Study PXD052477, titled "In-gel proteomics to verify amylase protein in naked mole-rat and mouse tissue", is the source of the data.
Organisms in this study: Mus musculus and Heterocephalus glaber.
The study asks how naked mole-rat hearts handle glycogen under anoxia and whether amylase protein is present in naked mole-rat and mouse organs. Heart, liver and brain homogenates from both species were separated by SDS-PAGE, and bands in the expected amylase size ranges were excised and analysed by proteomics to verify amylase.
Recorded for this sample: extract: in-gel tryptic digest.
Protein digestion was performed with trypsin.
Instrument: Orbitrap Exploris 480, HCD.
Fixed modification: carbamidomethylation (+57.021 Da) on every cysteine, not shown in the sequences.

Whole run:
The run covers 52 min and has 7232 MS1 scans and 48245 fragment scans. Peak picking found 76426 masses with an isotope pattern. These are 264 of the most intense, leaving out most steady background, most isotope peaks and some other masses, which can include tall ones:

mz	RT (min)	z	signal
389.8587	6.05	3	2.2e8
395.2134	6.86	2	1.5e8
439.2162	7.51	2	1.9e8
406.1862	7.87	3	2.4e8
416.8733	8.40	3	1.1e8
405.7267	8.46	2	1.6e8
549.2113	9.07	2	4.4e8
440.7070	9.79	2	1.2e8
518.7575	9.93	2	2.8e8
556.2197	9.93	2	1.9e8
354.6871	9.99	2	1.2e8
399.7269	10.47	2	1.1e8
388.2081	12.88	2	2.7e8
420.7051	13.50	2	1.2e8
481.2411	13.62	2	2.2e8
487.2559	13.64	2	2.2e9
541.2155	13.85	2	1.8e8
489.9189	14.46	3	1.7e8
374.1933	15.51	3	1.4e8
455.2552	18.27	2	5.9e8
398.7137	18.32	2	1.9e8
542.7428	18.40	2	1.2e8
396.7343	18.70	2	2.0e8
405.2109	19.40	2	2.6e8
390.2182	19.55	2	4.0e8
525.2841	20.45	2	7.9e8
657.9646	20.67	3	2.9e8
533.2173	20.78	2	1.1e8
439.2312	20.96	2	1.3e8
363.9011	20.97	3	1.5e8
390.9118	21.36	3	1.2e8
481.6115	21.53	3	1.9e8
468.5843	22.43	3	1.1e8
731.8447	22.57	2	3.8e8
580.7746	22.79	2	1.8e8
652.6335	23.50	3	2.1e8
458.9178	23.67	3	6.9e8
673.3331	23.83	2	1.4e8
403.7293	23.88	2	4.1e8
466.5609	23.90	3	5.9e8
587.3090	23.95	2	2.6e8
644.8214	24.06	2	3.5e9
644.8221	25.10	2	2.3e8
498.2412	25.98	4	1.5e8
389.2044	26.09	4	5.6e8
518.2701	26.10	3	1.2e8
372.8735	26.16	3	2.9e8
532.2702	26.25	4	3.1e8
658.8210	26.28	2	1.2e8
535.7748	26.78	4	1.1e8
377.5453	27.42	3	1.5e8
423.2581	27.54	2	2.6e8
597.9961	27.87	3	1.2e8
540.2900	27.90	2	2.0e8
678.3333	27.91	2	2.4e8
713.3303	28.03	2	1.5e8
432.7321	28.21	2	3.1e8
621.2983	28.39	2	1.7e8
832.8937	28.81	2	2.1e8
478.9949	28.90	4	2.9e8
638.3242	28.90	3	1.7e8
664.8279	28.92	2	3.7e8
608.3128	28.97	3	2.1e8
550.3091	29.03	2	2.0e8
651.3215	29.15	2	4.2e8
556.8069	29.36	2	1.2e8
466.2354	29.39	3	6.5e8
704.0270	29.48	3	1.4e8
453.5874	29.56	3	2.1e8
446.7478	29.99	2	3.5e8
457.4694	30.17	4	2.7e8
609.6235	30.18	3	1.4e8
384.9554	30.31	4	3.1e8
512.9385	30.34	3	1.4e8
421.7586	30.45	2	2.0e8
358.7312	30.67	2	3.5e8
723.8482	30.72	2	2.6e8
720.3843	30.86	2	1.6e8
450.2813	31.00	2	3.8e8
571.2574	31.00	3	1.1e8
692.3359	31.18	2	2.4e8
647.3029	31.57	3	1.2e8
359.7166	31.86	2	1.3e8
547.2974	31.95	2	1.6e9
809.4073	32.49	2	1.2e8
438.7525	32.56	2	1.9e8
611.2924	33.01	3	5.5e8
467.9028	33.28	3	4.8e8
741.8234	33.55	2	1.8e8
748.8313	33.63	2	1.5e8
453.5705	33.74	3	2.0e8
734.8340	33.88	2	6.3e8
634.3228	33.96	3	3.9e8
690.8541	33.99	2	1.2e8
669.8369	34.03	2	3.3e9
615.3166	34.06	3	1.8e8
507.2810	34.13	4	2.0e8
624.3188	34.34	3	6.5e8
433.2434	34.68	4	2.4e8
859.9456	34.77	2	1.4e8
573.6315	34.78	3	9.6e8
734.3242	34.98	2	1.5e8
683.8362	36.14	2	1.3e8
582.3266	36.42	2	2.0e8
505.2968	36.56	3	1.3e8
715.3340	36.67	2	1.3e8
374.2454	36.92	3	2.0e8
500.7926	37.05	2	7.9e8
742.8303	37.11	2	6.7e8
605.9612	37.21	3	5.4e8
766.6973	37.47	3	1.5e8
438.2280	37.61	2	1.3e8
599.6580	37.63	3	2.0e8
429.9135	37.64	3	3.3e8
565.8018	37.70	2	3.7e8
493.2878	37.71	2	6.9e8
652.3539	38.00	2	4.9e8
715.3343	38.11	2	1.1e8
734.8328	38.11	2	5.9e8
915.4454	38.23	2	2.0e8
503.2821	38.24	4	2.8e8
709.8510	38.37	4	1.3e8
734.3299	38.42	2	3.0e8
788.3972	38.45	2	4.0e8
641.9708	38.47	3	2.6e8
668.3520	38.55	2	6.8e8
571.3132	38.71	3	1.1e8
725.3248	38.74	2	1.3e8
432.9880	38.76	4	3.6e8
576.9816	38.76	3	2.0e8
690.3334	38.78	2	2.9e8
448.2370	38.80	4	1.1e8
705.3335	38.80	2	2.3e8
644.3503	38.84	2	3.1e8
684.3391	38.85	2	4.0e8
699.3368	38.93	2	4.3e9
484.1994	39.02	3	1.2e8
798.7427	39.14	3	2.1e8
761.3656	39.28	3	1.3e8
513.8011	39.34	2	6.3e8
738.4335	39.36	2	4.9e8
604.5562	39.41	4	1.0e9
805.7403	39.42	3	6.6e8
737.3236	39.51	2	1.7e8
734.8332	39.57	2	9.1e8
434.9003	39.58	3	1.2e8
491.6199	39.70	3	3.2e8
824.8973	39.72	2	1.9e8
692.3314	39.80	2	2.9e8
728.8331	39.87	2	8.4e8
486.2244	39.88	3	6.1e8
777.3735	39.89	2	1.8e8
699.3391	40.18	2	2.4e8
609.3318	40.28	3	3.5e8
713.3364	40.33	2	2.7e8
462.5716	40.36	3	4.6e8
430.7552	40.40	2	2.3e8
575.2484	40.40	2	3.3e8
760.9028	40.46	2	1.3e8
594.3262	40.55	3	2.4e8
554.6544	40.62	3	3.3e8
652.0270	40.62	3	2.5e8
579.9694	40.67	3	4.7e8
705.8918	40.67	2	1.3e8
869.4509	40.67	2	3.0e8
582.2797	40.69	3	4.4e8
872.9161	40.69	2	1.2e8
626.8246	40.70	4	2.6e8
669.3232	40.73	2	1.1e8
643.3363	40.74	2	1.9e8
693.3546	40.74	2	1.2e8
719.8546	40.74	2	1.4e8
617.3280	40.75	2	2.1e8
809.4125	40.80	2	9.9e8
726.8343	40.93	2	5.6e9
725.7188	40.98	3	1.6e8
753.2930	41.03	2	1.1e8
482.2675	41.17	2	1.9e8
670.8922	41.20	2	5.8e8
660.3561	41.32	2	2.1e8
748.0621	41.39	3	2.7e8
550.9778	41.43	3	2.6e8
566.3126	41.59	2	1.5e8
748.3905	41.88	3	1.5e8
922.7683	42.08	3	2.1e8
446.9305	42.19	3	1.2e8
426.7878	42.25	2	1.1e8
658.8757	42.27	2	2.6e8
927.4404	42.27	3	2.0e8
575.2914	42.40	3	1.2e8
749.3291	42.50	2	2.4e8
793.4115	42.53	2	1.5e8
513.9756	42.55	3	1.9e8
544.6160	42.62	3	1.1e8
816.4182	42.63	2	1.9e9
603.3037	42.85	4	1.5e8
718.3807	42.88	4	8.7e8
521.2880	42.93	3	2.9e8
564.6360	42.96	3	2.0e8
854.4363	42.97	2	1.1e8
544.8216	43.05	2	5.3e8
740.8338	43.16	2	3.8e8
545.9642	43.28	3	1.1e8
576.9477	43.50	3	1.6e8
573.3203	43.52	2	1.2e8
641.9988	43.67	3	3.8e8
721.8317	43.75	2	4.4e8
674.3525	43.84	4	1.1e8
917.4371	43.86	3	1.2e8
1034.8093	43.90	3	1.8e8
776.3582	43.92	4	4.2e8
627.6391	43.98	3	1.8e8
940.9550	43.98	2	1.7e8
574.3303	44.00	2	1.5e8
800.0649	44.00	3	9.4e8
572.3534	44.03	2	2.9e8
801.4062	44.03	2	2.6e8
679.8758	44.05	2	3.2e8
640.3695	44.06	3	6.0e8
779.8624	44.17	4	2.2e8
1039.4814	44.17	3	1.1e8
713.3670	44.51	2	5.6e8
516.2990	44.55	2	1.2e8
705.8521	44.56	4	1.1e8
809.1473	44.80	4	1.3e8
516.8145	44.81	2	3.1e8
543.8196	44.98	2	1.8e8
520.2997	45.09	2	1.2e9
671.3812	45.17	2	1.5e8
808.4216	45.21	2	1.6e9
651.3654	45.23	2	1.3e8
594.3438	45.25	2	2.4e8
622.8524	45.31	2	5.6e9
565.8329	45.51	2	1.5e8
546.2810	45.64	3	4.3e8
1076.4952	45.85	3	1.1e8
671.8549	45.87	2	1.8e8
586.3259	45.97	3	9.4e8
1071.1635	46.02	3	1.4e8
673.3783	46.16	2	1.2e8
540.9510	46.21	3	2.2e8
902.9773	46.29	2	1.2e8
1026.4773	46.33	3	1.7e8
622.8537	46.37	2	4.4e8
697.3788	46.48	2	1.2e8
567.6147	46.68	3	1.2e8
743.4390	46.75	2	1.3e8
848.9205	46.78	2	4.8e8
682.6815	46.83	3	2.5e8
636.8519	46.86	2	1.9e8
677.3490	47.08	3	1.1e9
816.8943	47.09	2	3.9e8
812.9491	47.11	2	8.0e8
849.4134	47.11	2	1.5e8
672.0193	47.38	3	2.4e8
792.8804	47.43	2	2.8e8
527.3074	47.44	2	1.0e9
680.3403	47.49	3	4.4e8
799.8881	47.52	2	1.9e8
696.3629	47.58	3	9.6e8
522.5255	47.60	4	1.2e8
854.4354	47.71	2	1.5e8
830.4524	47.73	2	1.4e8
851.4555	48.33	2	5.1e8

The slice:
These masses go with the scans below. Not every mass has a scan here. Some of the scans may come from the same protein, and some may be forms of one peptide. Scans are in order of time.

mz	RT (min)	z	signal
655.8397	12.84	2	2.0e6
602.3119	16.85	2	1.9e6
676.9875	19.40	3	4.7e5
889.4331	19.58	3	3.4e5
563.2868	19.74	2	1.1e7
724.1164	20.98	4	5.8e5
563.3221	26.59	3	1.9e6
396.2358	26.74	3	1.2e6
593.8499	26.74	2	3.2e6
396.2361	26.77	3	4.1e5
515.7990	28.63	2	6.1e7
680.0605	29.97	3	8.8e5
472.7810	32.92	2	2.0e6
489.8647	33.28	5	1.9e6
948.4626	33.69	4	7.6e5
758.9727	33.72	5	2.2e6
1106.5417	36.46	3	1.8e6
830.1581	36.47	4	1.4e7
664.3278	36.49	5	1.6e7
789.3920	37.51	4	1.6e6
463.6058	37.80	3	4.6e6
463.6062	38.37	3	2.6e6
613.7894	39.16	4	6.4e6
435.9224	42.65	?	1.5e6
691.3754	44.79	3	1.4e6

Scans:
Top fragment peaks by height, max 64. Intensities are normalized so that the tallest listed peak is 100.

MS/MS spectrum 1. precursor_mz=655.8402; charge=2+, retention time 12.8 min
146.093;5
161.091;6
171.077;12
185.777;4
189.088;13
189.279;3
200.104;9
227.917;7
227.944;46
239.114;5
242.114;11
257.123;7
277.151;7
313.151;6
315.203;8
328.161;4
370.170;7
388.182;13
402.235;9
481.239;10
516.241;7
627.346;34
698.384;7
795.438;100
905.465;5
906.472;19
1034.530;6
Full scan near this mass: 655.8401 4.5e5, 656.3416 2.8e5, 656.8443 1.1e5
Fragment annotation:
161.091,a2
171.077,b2-H2O
189.088,b2
200.104,internal AQ
242.114,b3-H2O
257.123,internal QQ
313.151,internal PQS
315.203,y3
328.161,internal AQQ
370.170,b4-H2O
388.182,b4
402.235,y4
481.239,internal PAPQS
516.241,b5
627.346,y6
698.384,y7
795.438,y8
906.472,y9-NH3
1034.530,y10-NH3
Peptide matches: {"STAQQPAPQSPAK": "99%"}

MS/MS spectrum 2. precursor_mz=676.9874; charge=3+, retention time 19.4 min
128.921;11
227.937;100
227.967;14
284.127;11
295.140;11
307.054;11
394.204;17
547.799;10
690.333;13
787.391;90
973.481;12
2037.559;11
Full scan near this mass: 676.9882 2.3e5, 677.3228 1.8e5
Fragment annotation:
284.127,b3-H2O
394.204,y7++
690.333,y6
787.391,y7
973.481,y9
Peptide matches: {"DSVQQEGSPQSVPSQQAEK": "60%", "none of these": "40%"}

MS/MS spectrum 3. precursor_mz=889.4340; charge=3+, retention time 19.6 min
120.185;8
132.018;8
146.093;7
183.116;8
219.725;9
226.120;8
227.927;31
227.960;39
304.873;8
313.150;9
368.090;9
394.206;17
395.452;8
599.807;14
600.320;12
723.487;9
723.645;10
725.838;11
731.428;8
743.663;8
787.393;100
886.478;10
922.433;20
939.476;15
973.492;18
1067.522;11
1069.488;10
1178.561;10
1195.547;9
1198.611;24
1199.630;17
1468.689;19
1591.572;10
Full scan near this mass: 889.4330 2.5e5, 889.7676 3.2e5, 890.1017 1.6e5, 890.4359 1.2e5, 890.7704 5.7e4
Fragment annotation:
226.120,internal PQ
313.150,internal SPQ
394.206,y7++
599.807,y11++
725.838,b14-H2O++
787.393,y7
886.478,y8
922.433,b9-NH3
939.476,b9
973.492,y9
1067.522,b10
1178.561,b11-NH3
1198.611,y11
1468.689,b14
Peptide matches: {"QQGPARDSVQQEGSPQSVPSQQAEK": "90%"}

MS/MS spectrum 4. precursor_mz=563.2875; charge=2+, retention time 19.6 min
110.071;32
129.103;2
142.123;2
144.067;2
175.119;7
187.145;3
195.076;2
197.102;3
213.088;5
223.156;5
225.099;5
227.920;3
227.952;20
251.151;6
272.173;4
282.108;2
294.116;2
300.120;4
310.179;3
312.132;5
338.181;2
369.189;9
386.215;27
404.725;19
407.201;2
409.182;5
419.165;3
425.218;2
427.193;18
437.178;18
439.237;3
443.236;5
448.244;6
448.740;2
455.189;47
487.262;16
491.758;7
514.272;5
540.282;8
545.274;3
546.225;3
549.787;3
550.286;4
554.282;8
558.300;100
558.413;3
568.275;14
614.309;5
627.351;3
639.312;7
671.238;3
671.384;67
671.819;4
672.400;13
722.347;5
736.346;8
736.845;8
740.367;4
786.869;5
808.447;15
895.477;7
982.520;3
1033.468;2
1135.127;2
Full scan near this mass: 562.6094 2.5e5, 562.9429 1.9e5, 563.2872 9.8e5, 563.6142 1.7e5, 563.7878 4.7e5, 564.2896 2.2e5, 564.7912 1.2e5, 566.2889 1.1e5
Fragment annotation:
110.071,immonium H
144.067,b1
175.119,y1
197.102,internal SH-CO
213.088,b2-H2O
223.156,internal HI-CO
225.099,internal SH
251.151,internal HI
300.120,b3-H2O
312.132,internal SSH
338.181,internal SHI
369.189,y4-NH3
386.215,y4
404.725,y8++
425.218,internal SSHI
427.193,a4
437.178,b4-H2O
439.237,y9-H2O++
448.244,y9++
455.189,b4
487.262,y5
491.758,y10++
540.282,a5
554.282,p-H2O++
558.300,y6
568.275,b5
639.312,b6
671.384,y7
722.347,b7-H2O
808.447,y8
895.477,y9
Peptide matches: {"[+42.0106]-TSSHIATPGGR": "99%"}

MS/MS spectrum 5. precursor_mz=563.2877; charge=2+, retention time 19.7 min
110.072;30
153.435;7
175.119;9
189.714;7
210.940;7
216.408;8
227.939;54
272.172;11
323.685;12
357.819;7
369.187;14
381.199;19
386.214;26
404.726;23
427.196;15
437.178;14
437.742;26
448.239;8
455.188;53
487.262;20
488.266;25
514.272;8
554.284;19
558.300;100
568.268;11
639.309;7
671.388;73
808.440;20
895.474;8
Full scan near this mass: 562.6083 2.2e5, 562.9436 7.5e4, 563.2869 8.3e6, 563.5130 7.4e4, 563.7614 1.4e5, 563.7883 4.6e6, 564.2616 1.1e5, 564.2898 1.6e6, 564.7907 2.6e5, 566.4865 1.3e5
Same precursor as scan 4 and at about the same time. Recurring here: that scan's y4, y5, y6, y7, y8, y8++, y9 and y9++.
Fragment annotation:
110.072,immonium H
175.119,y1
369.187,y4-NH3
386.214,y4
404.726,y8++
427.196,a4
437.178,b4-H2O
448.239,y9++
455.188,b4
487.262,y5
554.284,p-H2O++
558.300,y6
568.268,b5
639.309,b6
671.388,y7
808.440,y8
895.474,y9
Peptide matches: {"[+42.0106]-TSSHIATPGGR": "99%"}

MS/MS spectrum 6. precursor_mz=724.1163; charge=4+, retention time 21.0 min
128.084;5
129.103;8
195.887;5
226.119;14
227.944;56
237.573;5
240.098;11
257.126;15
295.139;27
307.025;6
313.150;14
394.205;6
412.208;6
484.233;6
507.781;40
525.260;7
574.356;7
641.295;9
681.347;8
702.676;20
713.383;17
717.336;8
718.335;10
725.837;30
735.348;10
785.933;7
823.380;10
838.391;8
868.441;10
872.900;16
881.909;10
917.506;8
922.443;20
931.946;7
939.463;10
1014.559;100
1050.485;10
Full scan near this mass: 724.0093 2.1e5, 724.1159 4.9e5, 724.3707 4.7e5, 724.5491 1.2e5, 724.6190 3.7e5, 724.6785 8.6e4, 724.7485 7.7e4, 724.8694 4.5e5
Against scan 3, this peptide measures about 227.16 Da heavier. The peaks in common include scan 3's b9. Moved by the same mass, divided by the ion's charge: scan 3's y7 to 1014.559 (y9 here), y7++ to 507.781 (y9++ here), y11++ to 713.383 (y13++ here).
Fragment annotation:
129.103,y1-H2O
226.119,internal PQ
240.098,b2-NH3
257.126,b2
295.139,internal SPQ-H2O
313.150,internal SPQ
507.781,y9++
525.260,b10-H2O++
574.356,y5
713.383,y13++
725.837,b14-H2O++
735.348,b7-H2O
823.380,b8-NH3
838.391,b16-H2O++
881.909,b17-H2O++
917.506,y8
922.443,b9-NH3
931.946,b18-NH3++
939.463,b9
1014.559,y9
1050.485,b10-NH3
Peptide matches: {"QQGPARDSVQQEGSPQSVPSQQAEKVK": "60%", "none of these": "40%"}

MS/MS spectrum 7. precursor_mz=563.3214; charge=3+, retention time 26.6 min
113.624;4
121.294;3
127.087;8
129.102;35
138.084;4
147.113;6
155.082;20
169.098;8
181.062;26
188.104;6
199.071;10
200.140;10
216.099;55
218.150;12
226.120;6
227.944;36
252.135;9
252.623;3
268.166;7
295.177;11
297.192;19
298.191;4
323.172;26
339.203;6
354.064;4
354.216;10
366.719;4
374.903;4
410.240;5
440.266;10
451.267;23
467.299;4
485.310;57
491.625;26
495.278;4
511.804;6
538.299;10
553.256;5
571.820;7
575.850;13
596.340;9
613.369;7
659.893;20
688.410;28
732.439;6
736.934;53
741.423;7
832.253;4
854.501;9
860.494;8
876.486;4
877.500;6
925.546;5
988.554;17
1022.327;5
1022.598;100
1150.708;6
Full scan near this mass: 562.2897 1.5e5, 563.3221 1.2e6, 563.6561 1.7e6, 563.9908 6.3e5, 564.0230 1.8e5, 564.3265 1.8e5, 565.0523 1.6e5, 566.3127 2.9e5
Fragment annotation:
127.087,internal PG-CO
129.102,y1-H2O
147.113,y1
155.082,internal PG
169.098,internal PA
188.104,a2
199.071,b2-NH3
200.140,y2-H2O
216.099,b2
218.150,y2
226.120,internal QP
252.135,internal PGP
268.166,internal PGL
297.192,internal PAK
323.172,internal PGPA
339.203,internal PGLA
354.216,internal GPAK
410.240,internal PALQ
451.267,internal PGPAK
485.310,y5
491.625,y15+++
511.804,y10++
538.299,b11++
575.850,y11++
596.340,y6-NH3
613.369,y6
659.893,y13++
688.410,y14++
736.934,y15++
741.423,y7
854.501,y8
925.546,y9
1022.598,y10
1150.708,y11
Peptide matches: {"SQPGPAKPALQQPGLAK": "99%"}

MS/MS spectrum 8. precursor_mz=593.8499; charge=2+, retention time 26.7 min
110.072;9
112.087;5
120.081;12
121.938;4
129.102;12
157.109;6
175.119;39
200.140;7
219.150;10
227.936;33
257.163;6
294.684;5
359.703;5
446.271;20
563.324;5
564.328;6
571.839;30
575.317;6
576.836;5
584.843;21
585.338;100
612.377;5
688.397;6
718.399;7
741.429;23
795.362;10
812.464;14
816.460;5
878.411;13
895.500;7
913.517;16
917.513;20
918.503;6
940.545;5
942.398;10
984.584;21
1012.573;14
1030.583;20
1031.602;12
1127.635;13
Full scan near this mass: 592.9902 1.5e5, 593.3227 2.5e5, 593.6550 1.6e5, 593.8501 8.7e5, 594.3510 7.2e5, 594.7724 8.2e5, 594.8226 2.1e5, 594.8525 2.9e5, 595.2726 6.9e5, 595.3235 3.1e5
Fragment annotation:
112.087,immonium R-NH3
157.109,y1-H2O
175.119,y1
257.163,y2-NH3
446.271,y4
575.317,y5
584.843,p-H2O++
585.338,p-NH3++
612.377,b5
688.397,y6
741.429,b6
812.464,b7
816.460,y7
895.500,b8-H2O
913.517,b8
917.513,y8
984.584,a9
1012.573,b9
1030.583,y9
Peptide matches: {"RLTQLEATVR": "99%"}

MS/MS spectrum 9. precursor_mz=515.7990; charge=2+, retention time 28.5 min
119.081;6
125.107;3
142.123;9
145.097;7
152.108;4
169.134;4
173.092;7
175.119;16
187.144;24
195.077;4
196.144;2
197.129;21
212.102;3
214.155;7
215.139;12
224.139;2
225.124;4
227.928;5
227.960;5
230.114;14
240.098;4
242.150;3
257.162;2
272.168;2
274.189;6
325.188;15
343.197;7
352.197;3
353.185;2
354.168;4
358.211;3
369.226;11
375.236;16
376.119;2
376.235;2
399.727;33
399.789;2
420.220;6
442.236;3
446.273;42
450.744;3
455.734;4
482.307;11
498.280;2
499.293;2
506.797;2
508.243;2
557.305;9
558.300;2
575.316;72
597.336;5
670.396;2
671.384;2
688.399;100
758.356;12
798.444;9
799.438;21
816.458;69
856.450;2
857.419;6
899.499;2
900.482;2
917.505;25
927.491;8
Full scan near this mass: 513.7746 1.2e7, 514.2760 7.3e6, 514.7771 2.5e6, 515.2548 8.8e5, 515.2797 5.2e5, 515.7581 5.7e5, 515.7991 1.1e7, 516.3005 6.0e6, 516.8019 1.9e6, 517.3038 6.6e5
Relative to scan 8, the neutral mass is about 156.10 Da lighter. Recurring here: scan 8's y1, y4, y5, y6, y7 and y8.
Fragment annotation:
145.097,internal AT-CO
173.092,internal AT
175.119,y1
187.144,a2
197.129,b2-H2O
212.102,internal TQ-H2O
214.155,internal QL-CO
215.139,b2
230.114,internal TQ
242.150,internal QL
257.162,y2-NH3
274.189,y2
325.188,b3-H2O
343.197,b3
358.211,y3-NH3
375.236,y3
399.727,y7-H2O++
446.273,y4
450.744,y8-NH3++
506.797,p-H2O++
557.305,y5-H2O
575.316,y5
670.396,y6-H2O
688.399,y6
798.444,y7-H2O
799.438,y7-NH3
816.458,y7
899.499,y8-H2O
900.482,y8-NH3
917.505,y8
Peptide matches: {"LTQLEATVR": "99%"}

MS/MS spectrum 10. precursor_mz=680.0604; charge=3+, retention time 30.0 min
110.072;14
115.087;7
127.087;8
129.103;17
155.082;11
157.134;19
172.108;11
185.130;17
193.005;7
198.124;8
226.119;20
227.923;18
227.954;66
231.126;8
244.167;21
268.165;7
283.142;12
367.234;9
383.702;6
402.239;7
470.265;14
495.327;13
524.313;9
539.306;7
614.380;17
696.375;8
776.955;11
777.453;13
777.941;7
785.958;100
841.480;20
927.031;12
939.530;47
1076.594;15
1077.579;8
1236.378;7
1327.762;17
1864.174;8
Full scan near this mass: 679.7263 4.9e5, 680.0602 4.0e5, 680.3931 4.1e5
Fragment annotation:
110.072,immonium H
127.087,internal GP-CO
129.103,y1-H2O
155.082,internal GP
157.134,a2
185.130,b2
198.124,internal PQ-CO
226.119,internal PQ
244.167,y2
268.165,internal LGP
283.142,internal GPQ
367.234,internal PGIV
402.239,y4
470.265,y9++
776.955,y15-H2O++
777.453,y15-NH3++
785.958,y15++
841.480,y16-NH3++
927.031,y18++
939.530,y9
1076.594,y10
Peptide matches: {"ALGPQPGIVKHPAQQLGTPK isolated at M+1": "90%"}

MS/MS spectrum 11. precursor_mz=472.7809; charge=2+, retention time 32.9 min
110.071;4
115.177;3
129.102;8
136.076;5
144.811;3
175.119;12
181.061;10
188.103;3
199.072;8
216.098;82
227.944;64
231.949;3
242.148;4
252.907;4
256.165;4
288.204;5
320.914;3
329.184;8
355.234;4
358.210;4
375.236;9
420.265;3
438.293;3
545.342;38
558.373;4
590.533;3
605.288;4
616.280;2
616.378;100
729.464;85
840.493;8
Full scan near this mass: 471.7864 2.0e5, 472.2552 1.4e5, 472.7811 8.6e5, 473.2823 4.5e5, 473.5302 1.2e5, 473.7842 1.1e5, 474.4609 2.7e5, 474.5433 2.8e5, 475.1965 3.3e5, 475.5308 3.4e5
Fragment annotation:
175.119,y1
188.103,a2
199.072,b2-NH3
216.098,b2
242.148,internal QI
256.165,internal IAA
329.184,b3
355.234,internal IAAV
358.210,y3-NH3
375.236,y3
545.342,y5
616.378,y6
729.464,y7
840.493,y8-NH3
Peptide matches: {"SQIAAVLSR": "99%"}

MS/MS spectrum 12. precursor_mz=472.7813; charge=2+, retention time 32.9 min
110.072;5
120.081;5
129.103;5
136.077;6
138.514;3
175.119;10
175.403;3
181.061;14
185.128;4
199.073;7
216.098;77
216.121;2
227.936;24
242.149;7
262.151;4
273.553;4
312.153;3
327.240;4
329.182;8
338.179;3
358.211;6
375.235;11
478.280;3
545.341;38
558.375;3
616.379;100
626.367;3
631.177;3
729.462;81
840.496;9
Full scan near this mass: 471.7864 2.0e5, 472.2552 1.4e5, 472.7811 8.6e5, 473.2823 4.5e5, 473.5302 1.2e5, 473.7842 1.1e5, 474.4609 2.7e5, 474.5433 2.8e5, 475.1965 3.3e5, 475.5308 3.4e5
Same precursor as scan 11 and at about the same time. Shared peaks include scan 11's b2, b3, y1, y3, y5, y6 and y7.
Fragment annotation:
175.119,y1
185.128,internal IA
199.073,b2-NH3
216.098,b2
242.149,internal QI
262.151,y2
312.153,b3-NH3
329.182,b3
358.211,y3-NH3
375.235,y3
545.341,y5
616.379,y6
729.462,y7
840.496,y8-NH3
Peptide matches: {"SQIAAVLSR": "99%"}

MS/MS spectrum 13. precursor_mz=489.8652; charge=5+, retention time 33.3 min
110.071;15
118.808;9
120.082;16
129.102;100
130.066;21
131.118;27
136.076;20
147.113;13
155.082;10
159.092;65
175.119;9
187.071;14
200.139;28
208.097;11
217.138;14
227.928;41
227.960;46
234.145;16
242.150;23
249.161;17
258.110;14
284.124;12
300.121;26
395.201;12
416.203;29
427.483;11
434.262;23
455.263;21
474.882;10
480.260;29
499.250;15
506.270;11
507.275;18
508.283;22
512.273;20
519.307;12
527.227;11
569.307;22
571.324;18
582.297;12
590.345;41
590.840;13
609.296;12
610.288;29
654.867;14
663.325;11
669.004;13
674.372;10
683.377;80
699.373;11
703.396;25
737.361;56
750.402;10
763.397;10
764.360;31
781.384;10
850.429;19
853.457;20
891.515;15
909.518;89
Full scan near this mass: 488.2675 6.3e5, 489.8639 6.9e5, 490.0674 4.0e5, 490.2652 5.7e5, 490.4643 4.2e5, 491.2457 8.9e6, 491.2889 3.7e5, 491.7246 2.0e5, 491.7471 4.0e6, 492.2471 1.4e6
Fragment annotation:
110.071,immonium H
129.102,y1-H2O
147.113,y1
159.092,immonium W
234.145,y2
242.150,b2
258.110,internal GEA
300.121,internal PSD
434.262,y4
455.263,y8++
519.307,y9++
527.227,internal PGWGE
569.307,y16+++
571.324,y5
590.345,y11++
654.867,y12++
669.004,y19+++
674.372,y13-H2O++
683.377,y13++
699.373,y6
853.457,y16++
891.515,y8-H2O
909.518,y8
Peptide matches: {"LQAKPSDPGWGEAAKPLQHSLSK": "99%"}

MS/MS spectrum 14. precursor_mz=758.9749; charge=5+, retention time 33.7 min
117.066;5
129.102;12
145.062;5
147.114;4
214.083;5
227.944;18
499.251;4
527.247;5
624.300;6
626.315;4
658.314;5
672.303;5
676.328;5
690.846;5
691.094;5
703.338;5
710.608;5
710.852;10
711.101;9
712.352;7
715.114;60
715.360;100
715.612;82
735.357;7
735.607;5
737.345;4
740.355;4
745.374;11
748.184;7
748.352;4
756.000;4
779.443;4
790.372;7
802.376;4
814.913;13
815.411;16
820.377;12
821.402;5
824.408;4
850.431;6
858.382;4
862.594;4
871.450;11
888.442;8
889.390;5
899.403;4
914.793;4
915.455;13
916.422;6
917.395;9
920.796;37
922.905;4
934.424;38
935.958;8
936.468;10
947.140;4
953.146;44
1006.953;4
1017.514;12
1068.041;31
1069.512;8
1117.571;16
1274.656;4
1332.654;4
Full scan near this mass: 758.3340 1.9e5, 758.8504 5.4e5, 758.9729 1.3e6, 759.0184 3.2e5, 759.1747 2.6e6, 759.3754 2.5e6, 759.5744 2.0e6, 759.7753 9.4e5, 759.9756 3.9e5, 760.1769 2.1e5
Fragment annotation:
117.066,a2
129.102,y1-H2O
145.062,b2
147.114,y1
214.083,b3-H2O
527.247,internal PDSNL
624.300,internal PPDSNL
626.315,internal PDSNLV
658.314,b8-H2O
676.328,b8
712.352,y18+++
745.374,y19+++
779.443,y7
802.376,b10-H2O
814.913,y14++
815.411,y14++ 13C
820.377,b10
871.450,y15++
888.442,y23+++
916.422,b11-H2O
917.395,b11-NH3
920.796,y24+++
934.424,b11
935.958,y16++
936.468,y16++ 13C
953.146,y25+++
1017.514,y17++
1068.041,y18++
1117.571,y19++
1274.656,y22++
Peptide matches: {"GSSGGKTTSGNPPDSNLVTYELHSRPEQDKFSQAAK": "90%"}

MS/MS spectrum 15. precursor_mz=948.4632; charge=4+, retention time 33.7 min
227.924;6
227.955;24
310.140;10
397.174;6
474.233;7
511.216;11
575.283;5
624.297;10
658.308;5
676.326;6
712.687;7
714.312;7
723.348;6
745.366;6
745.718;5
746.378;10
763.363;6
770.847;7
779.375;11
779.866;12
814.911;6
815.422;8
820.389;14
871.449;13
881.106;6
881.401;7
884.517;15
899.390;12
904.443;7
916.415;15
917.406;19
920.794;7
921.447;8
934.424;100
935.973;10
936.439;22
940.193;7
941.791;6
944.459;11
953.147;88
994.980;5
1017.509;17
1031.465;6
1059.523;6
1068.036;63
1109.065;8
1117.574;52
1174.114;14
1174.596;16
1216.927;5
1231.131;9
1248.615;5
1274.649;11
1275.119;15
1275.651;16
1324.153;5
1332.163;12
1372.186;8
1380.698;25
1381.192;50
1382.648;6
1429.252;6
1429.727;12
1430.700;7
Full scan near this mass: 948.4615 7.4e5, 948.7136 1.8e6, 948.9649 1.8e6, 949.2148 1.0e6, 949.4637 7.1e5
Same neutral mass as scan 14, in a different charge state and at about the same time. Shared peaks include scan 14's y16++, y17++, y18++, y19++, y19+++, y22++, y24+++ and y25+++.
Fragment annotation:
310.140,internal PPD
397.174,internal PPDS
474.233,b6
511.216,internal PPDSN
575.283,b7
624.297,internal PPDSNL
658.308,b8-H2O
676.326,b8
714.312,b16-NH3++
745.366,y19+++
746.378,y13++
763.363,b9
770.847,b17-NH3++
779.375,b17++
814.911,y14++
820.389,b10
871.449,y15++
916.415,b11-H2O
917.406,b11-NH3
920.794,y24+++
934.424,b11
935.973,y16++
953.147,y25+++
1017.509,y17++
1031.465,b12
1059.523,y18-NH3++
1068.036,y18++
1109.065,y19-NH3++
1117.574,y19++
1174.114,y20++
1231.131,y21++
1248.615,y11
1274.649,y22++
1332.163,y23++
1372.186,y24-NH3++
1380.698,y24++
1381.192,y24++ 13C
Peptide matches: {"GSSGGKTTSGNPPDSNLVTYELHSRPEQDKFSQAAK": "99%"}

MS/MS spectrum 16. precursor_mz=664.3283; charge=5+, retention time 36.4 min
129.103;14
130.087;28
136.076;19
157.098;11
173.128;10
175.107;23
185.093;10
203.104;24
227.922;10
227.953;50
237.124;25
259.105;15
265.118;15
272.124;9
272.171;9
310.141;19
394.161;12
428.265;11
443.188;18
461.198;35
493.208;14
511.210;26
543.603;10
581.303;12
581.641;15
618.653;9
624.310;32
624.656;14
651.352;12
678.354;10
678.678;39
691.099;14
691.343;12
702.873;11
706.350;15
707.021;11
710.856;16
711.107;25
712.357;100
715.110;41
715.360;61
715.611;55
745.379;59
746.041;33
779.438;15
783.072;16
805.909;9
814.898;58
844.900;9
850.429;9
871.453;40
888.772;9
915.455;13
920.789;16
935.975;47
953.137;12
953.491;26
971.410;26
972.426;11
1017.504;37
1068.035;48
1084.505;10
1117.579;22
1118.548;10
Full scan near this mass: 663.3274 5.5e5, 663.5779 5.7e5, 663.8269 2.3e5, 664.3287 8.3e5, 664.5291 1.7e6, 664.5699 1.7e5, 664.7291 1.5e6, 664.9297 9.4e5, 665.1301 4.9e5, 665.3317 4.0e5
Compared with scan 15, the neutral mass is about 473.22 Da lighter. Shared peaks include scan 15's y15++, y16++, y17++, y18++, y19++, y19+++, y24+++ and y25+++. Moved by the same mass: scan 15's b8 to 203.104 (b2 here), b11 to 461.198 (b5 here).
Fragment annotation:
129.103,y1-H2O
130.087,y1-NH3
136.076,immonium Y
175.107,a2
185.093,b2-H2O
203.104,b2
237.124,internal TY-CO
259.105,internal SGN
265.118,internal TY
272.124,b3-H2O
310.141,internal PPD
394.161,internal TYE
443.188,b5-H2O
461.198,b5
543.603,y14+++
581.303,y15+++
581.641,y15+++ 13C
624.310,y16+++
651.352,y6
678.678,y17+++
702.873,y12++
712.357,y18+++
745.379,y19+++
779.438,y7
783.072,y20+++
805.909,y14-H2O++
814.898,y14++
871.453,y15++
920.789,y24+++
935.975,y16++
953.137,y25+++
971.410,b10
1017.504,y17++
1068.035,y18++
1084.505,b11
1117.579,y19++
Peptide matches: {"TTSGNPPDSNLVTYELHSRPEQDKFSQAAK": "90%"}

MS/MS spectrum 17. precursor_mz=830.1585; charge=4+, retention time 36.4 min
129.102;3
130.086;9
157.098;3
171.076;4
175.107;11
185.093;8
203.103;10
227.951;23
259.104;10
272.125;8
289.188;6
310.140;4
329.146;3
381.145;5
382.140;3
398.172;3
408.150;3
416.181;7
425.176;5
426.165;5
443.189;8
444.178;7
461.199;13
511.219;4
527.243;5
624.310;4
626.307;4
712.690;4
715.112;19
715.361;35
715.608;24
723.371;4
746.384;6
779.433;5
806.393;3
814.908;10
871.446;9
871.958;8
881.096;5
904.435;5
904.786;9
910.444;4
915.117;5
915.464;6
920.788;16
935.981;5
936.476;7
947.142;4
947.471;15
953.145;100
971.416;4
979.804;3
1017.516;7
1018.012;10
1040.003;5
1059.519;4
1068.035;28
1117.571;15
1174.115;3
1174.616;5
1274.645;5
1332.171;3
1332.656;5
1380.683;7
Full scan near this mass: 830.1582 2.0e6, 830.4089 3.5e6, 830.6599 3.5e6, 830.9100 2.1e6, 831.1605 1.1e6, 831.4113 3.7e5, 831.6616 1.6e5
Same neutral mass as scan 16, in a different charge state and at about the same time. Recurring here: scan 16's y15++, y16++, y16+++, y17++, y18++, y19++, y24+++ and y25+++.
Fragment annotation:
129.102,y1-H2O
130.086,y1-NH3
175.107,a2
185.093,b2-H2O
203.103,b2
259.104,internal SGN
272.125,b3-H2O
289.188,y3
310.140,internal PPD
329.146,b4-H2O
443.189,b5-H2O
444.178,b5-NH3
461.199,b5
511.219,internal PPDSN
624.310,y16+++
746.384,y13++
779.433,y7
806.393,y14-NH3++
814.908,y14++
871.446,y15++
920.788,y24+++
935.981,y16++
936.476,y16++ 13C
953.145,y25+++
971.416,b10
1017.516,y17++
1018.012,y17++ 13C
1059.519,y18-NH3++
1068.035,y18++
1117.571,y19++
1174.115,y20++
1174.616,y20++ 13C
1274.645,y22++
1332.171,y23++
1380.683,y24++
Peptide matches: {"TTSGNPPDSNLVTYELHSRPEQDKFSQAAK": "99%"}

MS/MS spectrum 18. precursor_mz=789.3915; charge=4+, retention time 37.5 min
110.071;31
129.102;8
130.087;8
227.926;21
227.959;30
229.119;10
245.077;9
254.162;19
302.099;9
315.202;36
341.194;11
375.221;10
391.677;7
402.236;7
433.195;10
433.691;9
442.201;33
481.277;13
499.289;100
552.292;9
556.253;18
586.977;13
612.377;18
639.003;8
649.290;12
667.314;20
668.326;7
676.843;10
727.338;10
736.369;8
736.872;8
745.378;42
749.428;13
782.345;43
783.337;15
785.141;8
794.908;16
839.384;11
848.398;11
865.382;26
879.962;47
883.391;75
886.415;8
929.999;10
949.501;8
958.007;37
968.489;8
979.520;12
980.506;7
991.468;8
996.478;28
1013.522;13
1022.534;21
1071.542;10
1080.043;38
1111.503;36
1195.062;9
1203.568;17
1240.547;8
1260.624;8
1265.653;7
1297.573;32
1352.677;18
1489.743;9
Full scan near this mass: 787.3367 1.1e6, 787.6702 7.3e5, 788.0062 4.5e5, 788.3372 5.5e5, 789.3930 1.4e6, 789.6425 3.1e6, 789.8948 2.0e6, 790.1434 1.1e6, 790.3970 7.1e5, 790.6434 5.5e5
Fragment annotation:
110.071,immonium H
129.102,y1-H2O
130.087,y1-NH3
229.119,internal LD
245.077,internal DE
254.162,b2
302.099,internal DEG
315.202,y3
341.194,b3
375.221,y7++
391.677,b7++
402.236,y4
433.195,b8-H2O++
433.691,b8-NH3++
442.201,b8++
481.277,y5-H2O
499.289,y5
552.292,b5
556.253,b10++
586.977,y17+++
612.377,y6
639.003,y19+++
649.290,b12++
667.314,b6
668.326,y13-NH3++
676.843,y13++
727.338,b14++
736.369,y14-H2O++
736.872,y14-NH3++
745.378,y14++
749.428,y7
782.345,b7
785.141,p-NH3++++
794.908,y15++
848.398,b24+++
865.382,b8-H2O
879.962,y17++
883.391,b8
949.501,y19-NH3++
958.007,y19++
979.520,y9
996.478,b9
1013.522,y20-H2O++
1022.534,y20++
1071.542,y21-NH3++
1080.043,y21++
1111.503,b10
1195.062,b23-NH3++
1203.568,b23++
1240.547,b11
1265.653,y12
1297.573,b12
1352.677,y13
1489.743,y14
Peptide matches: {"RPSPNDDTLDEGVGLVHSNTATEHIPSPAK": "99%"}

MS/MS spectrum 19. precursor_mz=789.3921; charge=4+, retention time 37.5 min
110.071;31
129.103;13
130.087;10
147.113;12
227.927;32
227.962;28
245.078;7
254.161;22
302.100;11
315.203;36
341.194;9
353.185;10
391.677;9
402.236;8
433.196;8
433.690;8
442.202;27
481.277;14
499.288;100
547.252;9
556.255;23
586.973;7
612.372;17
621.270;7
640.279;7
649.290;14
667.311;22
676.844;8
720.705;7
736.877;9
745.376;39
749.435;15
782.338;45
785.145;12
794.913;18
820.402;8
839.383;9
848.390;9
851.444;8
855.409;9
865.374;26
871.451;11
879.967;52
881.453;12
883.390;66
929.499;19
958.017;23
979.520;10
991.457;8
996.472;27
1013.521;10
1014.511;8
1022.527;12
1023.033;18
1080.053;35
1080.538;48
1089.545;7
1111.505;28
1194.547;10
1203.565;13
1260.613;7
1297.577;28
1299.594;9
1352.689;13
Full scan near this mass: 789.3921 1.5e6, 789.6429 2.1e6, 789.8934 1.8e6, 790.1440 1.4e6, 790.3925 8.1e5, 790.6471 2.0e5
The same precursor as scan 18 and at about the same time. Shared peaks include scan 18's y13++, y14++, y15++, y17++, y17+++, y19++, y20++ and y21++.
Fragment annotation:
110.071,immonium H
129.103,y1-H2O
130.087,y1-NH3
147.113,y1
245.078,internal DE
254.161,b2
302.100,internal DEG
315.203,y3
341.194,b3
353.185,internal PSPA
391.677,b7++
402.236,y4
433.196,b8-H2O++
433.690,b8-NH3++
442.202,b8++
481.277,y5-H2O
499.288,y5
547.252,b10-H2O++
556.255,b10++
586.973,y17+++
612.372,y6
640.279,b12-H2O++
649.290,b12++
667.311,b6
676.844,y13++
745.376,y14++
749.435,y7
782.338,b7
785.145,p-NH3++++
794.913,y15++
848.390,b24+++
851.444,y16++
865.374,b8-H2O
871.451,y17-NH3++
879.967,y17++
883.390,b8
929.499,y18++
958.017,y19++
979.520,y9
996.472,b9
1013.521,y20-H2O++
1022.527,y20++
1023.033,y20++ 13C
1080.053,y21++
1111.505,b10
1194.547,b23-H2O++
1203.565,b23++
1297.577,b12
1352.689,y13
Peptide matches: {"RPSPNDDTLDEGVGLVHSNTATEHIPSPAK": "99%"}

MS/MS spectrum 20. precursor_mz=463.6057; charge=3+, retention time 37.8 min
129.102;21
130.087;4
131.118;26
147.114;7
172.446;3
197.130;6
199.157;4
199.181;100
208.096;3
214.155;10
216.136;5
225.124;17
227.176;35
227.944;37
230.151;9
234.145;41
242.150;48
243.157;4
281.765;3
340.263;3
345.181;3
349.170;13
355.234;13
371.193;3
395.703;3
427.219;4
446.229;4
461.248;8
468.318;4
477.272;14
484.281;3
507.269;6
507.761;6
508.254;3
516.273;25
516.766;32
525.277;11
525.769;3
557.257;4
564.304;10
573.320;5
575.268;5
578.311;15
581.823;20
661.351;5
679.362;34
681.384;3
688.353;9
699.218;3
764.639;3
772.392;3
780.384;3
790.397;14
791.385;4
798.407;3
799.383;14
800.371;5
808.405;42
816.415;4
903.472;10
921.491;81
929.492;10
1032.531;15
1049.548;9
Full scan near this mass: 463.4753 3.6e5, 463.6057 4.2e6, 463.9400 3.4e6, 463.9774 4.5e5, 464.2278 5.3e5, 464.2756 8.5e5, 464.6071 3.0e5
Fragment annotation:
129.102,y1-H2O
130.087,y1-NH3
147.114,y1
199.181,a2
214.155,internal LQ-CO
216.136,y2-H2O
227.176,b2
230.151,internal TK
234.145,y2
242.150,internal LQ
340.263,b3
349.170,y3
355.234,internal LLQ
371.193,internal QLE
395.703,y7-H2O++
461.248,y8++
468.318,b4
477.272,y4
484.281,internal LQLE
516.273,y9-H2O++
516.766,y9-NH3++
525.277,y9++
578.311,y5
581.823,y10++
661.351,y6-H2O
679.362,y6
790.397,y7-H2O
791.385,y7-NH3
808.405,y7
903.472,y8-H2O
921.491,y8
1032.531,y9-NH3
1049.548,y9
Peptide matches: {"LLLQLETTKN[+0.9840]SK": "99%"}

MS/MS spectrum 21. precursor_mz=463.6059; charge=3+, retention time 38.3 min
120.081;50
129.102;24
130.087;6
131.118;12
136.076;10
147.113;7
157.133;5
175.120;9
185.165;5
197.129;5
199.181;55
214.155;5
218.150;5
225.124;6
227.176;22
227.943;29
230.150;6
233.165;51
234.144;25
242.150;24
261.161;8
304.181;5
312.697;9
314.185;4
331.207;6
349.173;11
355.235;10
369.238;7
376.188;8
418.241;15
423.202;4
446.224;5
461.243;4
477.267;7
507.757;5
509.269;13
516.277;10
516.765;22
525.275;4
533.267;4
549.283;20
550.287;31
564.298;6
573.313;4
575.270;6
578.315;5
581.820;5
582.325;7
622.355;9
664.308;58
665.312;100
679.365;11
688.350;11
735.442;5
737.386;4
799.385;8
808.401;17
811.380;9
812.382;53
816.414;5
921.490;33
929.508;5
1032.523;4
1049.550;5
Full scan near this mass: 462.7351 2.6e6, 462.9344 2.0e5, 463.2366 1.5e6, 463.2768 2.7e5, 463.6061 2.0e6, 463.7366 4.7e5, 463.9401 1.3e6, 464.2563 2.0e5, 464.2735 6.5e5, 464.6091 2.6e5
The same precursor as scan 20. Shared peaks include that scan's y5, y6, y7, y8, y8++, y9, y9++ and y10++.
Fragment annotation:
129.102,y1-H2O
130.087,y1-NH3
147.113,y1
199.181,a2
227.176,b2
234.144,y2
349.173,y3
355.235,internal LLQ
446.224,internal TTKN[+0.9840]
461.243,y8++
477.267,y4
516.277,y9-H2O++
516.765,y9-NH3++
525.275,y9++
573.313,y10-NH3++
578.315,y5
581.820,y10++
582.325,y10++ 13C
679.365,y6
808.401,y7
921.490,y8
1032.523,y9-NH3
1049.550,y9
Peptide matches: {"LLLQLETTKN[+0.9840]SK": "99%"}

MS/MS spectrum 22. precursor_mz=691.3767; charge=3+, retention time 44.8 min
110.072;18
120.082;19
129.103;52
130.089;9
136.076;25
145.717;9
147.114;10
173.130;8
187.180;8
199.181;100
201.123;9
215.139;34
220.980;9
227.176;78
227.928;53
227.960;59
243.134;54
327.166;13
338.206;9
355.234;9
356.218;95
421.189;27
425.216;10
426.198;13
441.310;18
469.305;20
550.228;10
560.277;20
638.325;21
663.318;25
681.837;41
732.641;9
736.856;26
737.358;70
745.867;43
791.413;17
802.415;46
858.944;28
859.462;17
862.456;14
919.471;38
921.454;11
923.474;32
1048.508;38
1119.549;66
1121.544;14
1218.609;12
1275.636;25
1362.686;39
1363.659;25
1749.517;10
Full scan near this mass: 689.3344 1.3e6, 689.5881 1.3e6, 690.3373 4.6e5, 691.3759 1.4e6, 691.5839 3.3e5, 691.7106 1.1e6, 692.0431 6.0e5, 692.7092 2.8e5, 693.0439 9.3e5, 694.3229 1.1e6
Fragment annotation:
129.103,y1-H2O
147.114,y1
199.181,a2
215.139,internal LE-CO
227.176,b2
243.134,internal LE
338.206,b3-H2O
355.234,internal LIQ
356.218,b3
421.189,y4
441.310,a4
469.305,b4
550.228,y5
560.277,y11++
638.325,y13++
663.318,y6
681.837,y14++
736.856,y15-H2O++
737.358,y15-NH3++
745.867,y15++
791.413,y7
802.415,y16++
858.944,y17++
862.456,y8
919.471,y9
923.474,y18++
1048.508,y10
1119.549,y11
1218.609,y12
1275.636,y13
1362.686,y14
Peptide matches: {"ILELIQSGVAEGAKLECGGK": "99%"}

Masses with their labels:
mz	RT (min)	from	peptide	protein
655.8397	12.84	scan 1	STAQQPAPQSPAK	Pclo
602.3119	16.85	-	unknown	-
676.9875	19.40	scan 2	DSVQQEGSPQSVPSQQAEK (uncertain)	Pclo, if the peptide is right
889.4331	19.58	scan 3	QQGPARDSVQQEGSPQSVPSQQAEK	Pclo
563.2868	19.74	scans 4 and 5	[+42.0106]-TSSHIATPGGR	Aldh1a2
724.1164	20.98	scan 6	QQGPARDSVQQEGSPQSVPSQQAEKVK (uncertain)	Pclo, if the peptide is right
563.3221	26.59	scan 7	SQPGPAKPALQQPGLAK	Pclo
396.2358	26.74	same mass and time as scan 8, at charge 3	RLTQLEATVR	DCTN2
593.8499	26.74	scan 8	RLTQLEATVR	DCTN2
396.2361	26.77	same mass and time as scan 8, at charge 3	RLTQLEATVR	DCTN2
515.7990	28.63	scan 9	LTQLEATVR	DCTN2
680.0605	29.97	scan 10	ALGPQPGIVKHPAQQLGTPK isolated at M+1	Pclo
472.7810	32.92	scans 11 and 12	SQIAAVLSR	Pclo
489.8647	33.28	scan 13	LQAKPSDPGWGEAAKPLQHSLSK	Pclo
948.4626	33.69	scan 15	GSSGGKTTSGNPPDSNLVTYELHSRPEQDKFSQAAK	DCTN2
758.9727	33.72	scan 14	GSSGGKTTSGNPPDSNLVTYELHSRPEQDKFSQAAK	DCTN2
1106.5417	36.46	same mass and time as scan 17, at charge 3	TTSGNPPDSNLVTYELHSRPEQDKFSQAAK	DCTN2
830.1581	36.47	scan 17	TTSGNPPDSNLVTYELHSRPEQDKFSQAAK	DCTN2
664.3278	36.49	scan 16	TTSGNPPDSNLVTYELHSRPEQDKFSQAAK	DCTN2
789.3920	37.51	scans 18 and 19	RPSPNDDTLDEGVGLVHSNTATEHIPSPAK	HMGCS1
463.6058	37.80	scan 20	LLLQLETTKN[+0.9840]SK	DCTN2
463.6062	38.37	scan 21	LLLQLETTKN[+0.9840]SK	DCTN2
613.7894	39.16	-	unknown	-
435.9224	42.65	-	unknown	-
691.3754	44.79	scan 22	ILELIQSGVAEGAKLECGGK	Aldh1a2

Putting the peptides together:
- Scans 1, 3, 7, 10, 11, 12 and 13: 6 peptides of Protein piccolo (Pclo, A0AAX6SNS5, Heterocephalus glaber). These scans cover residues 28-36, 192-216, 251-273 and 294-343 of its 4706 residues. Scans 2 and 6 may belong here too.
- Scans 4, 5 and 22: 2 peptides of Retinal dehydrogenase 2 (Aldh1a2, A0AAX6PNQ5, Heterocephalus glaber). These scans cover residues 2-12 and 371-390 of its 518 residues.
- Scans 8, 9, 14, 15, 16, 17, 20 and 21: 5 peptides of Dynactin subunit 2 (DCTN2, G5BED0, Heterocephalus glaber). These scans cover residues 177-224 and 231-240 of its 402 residues.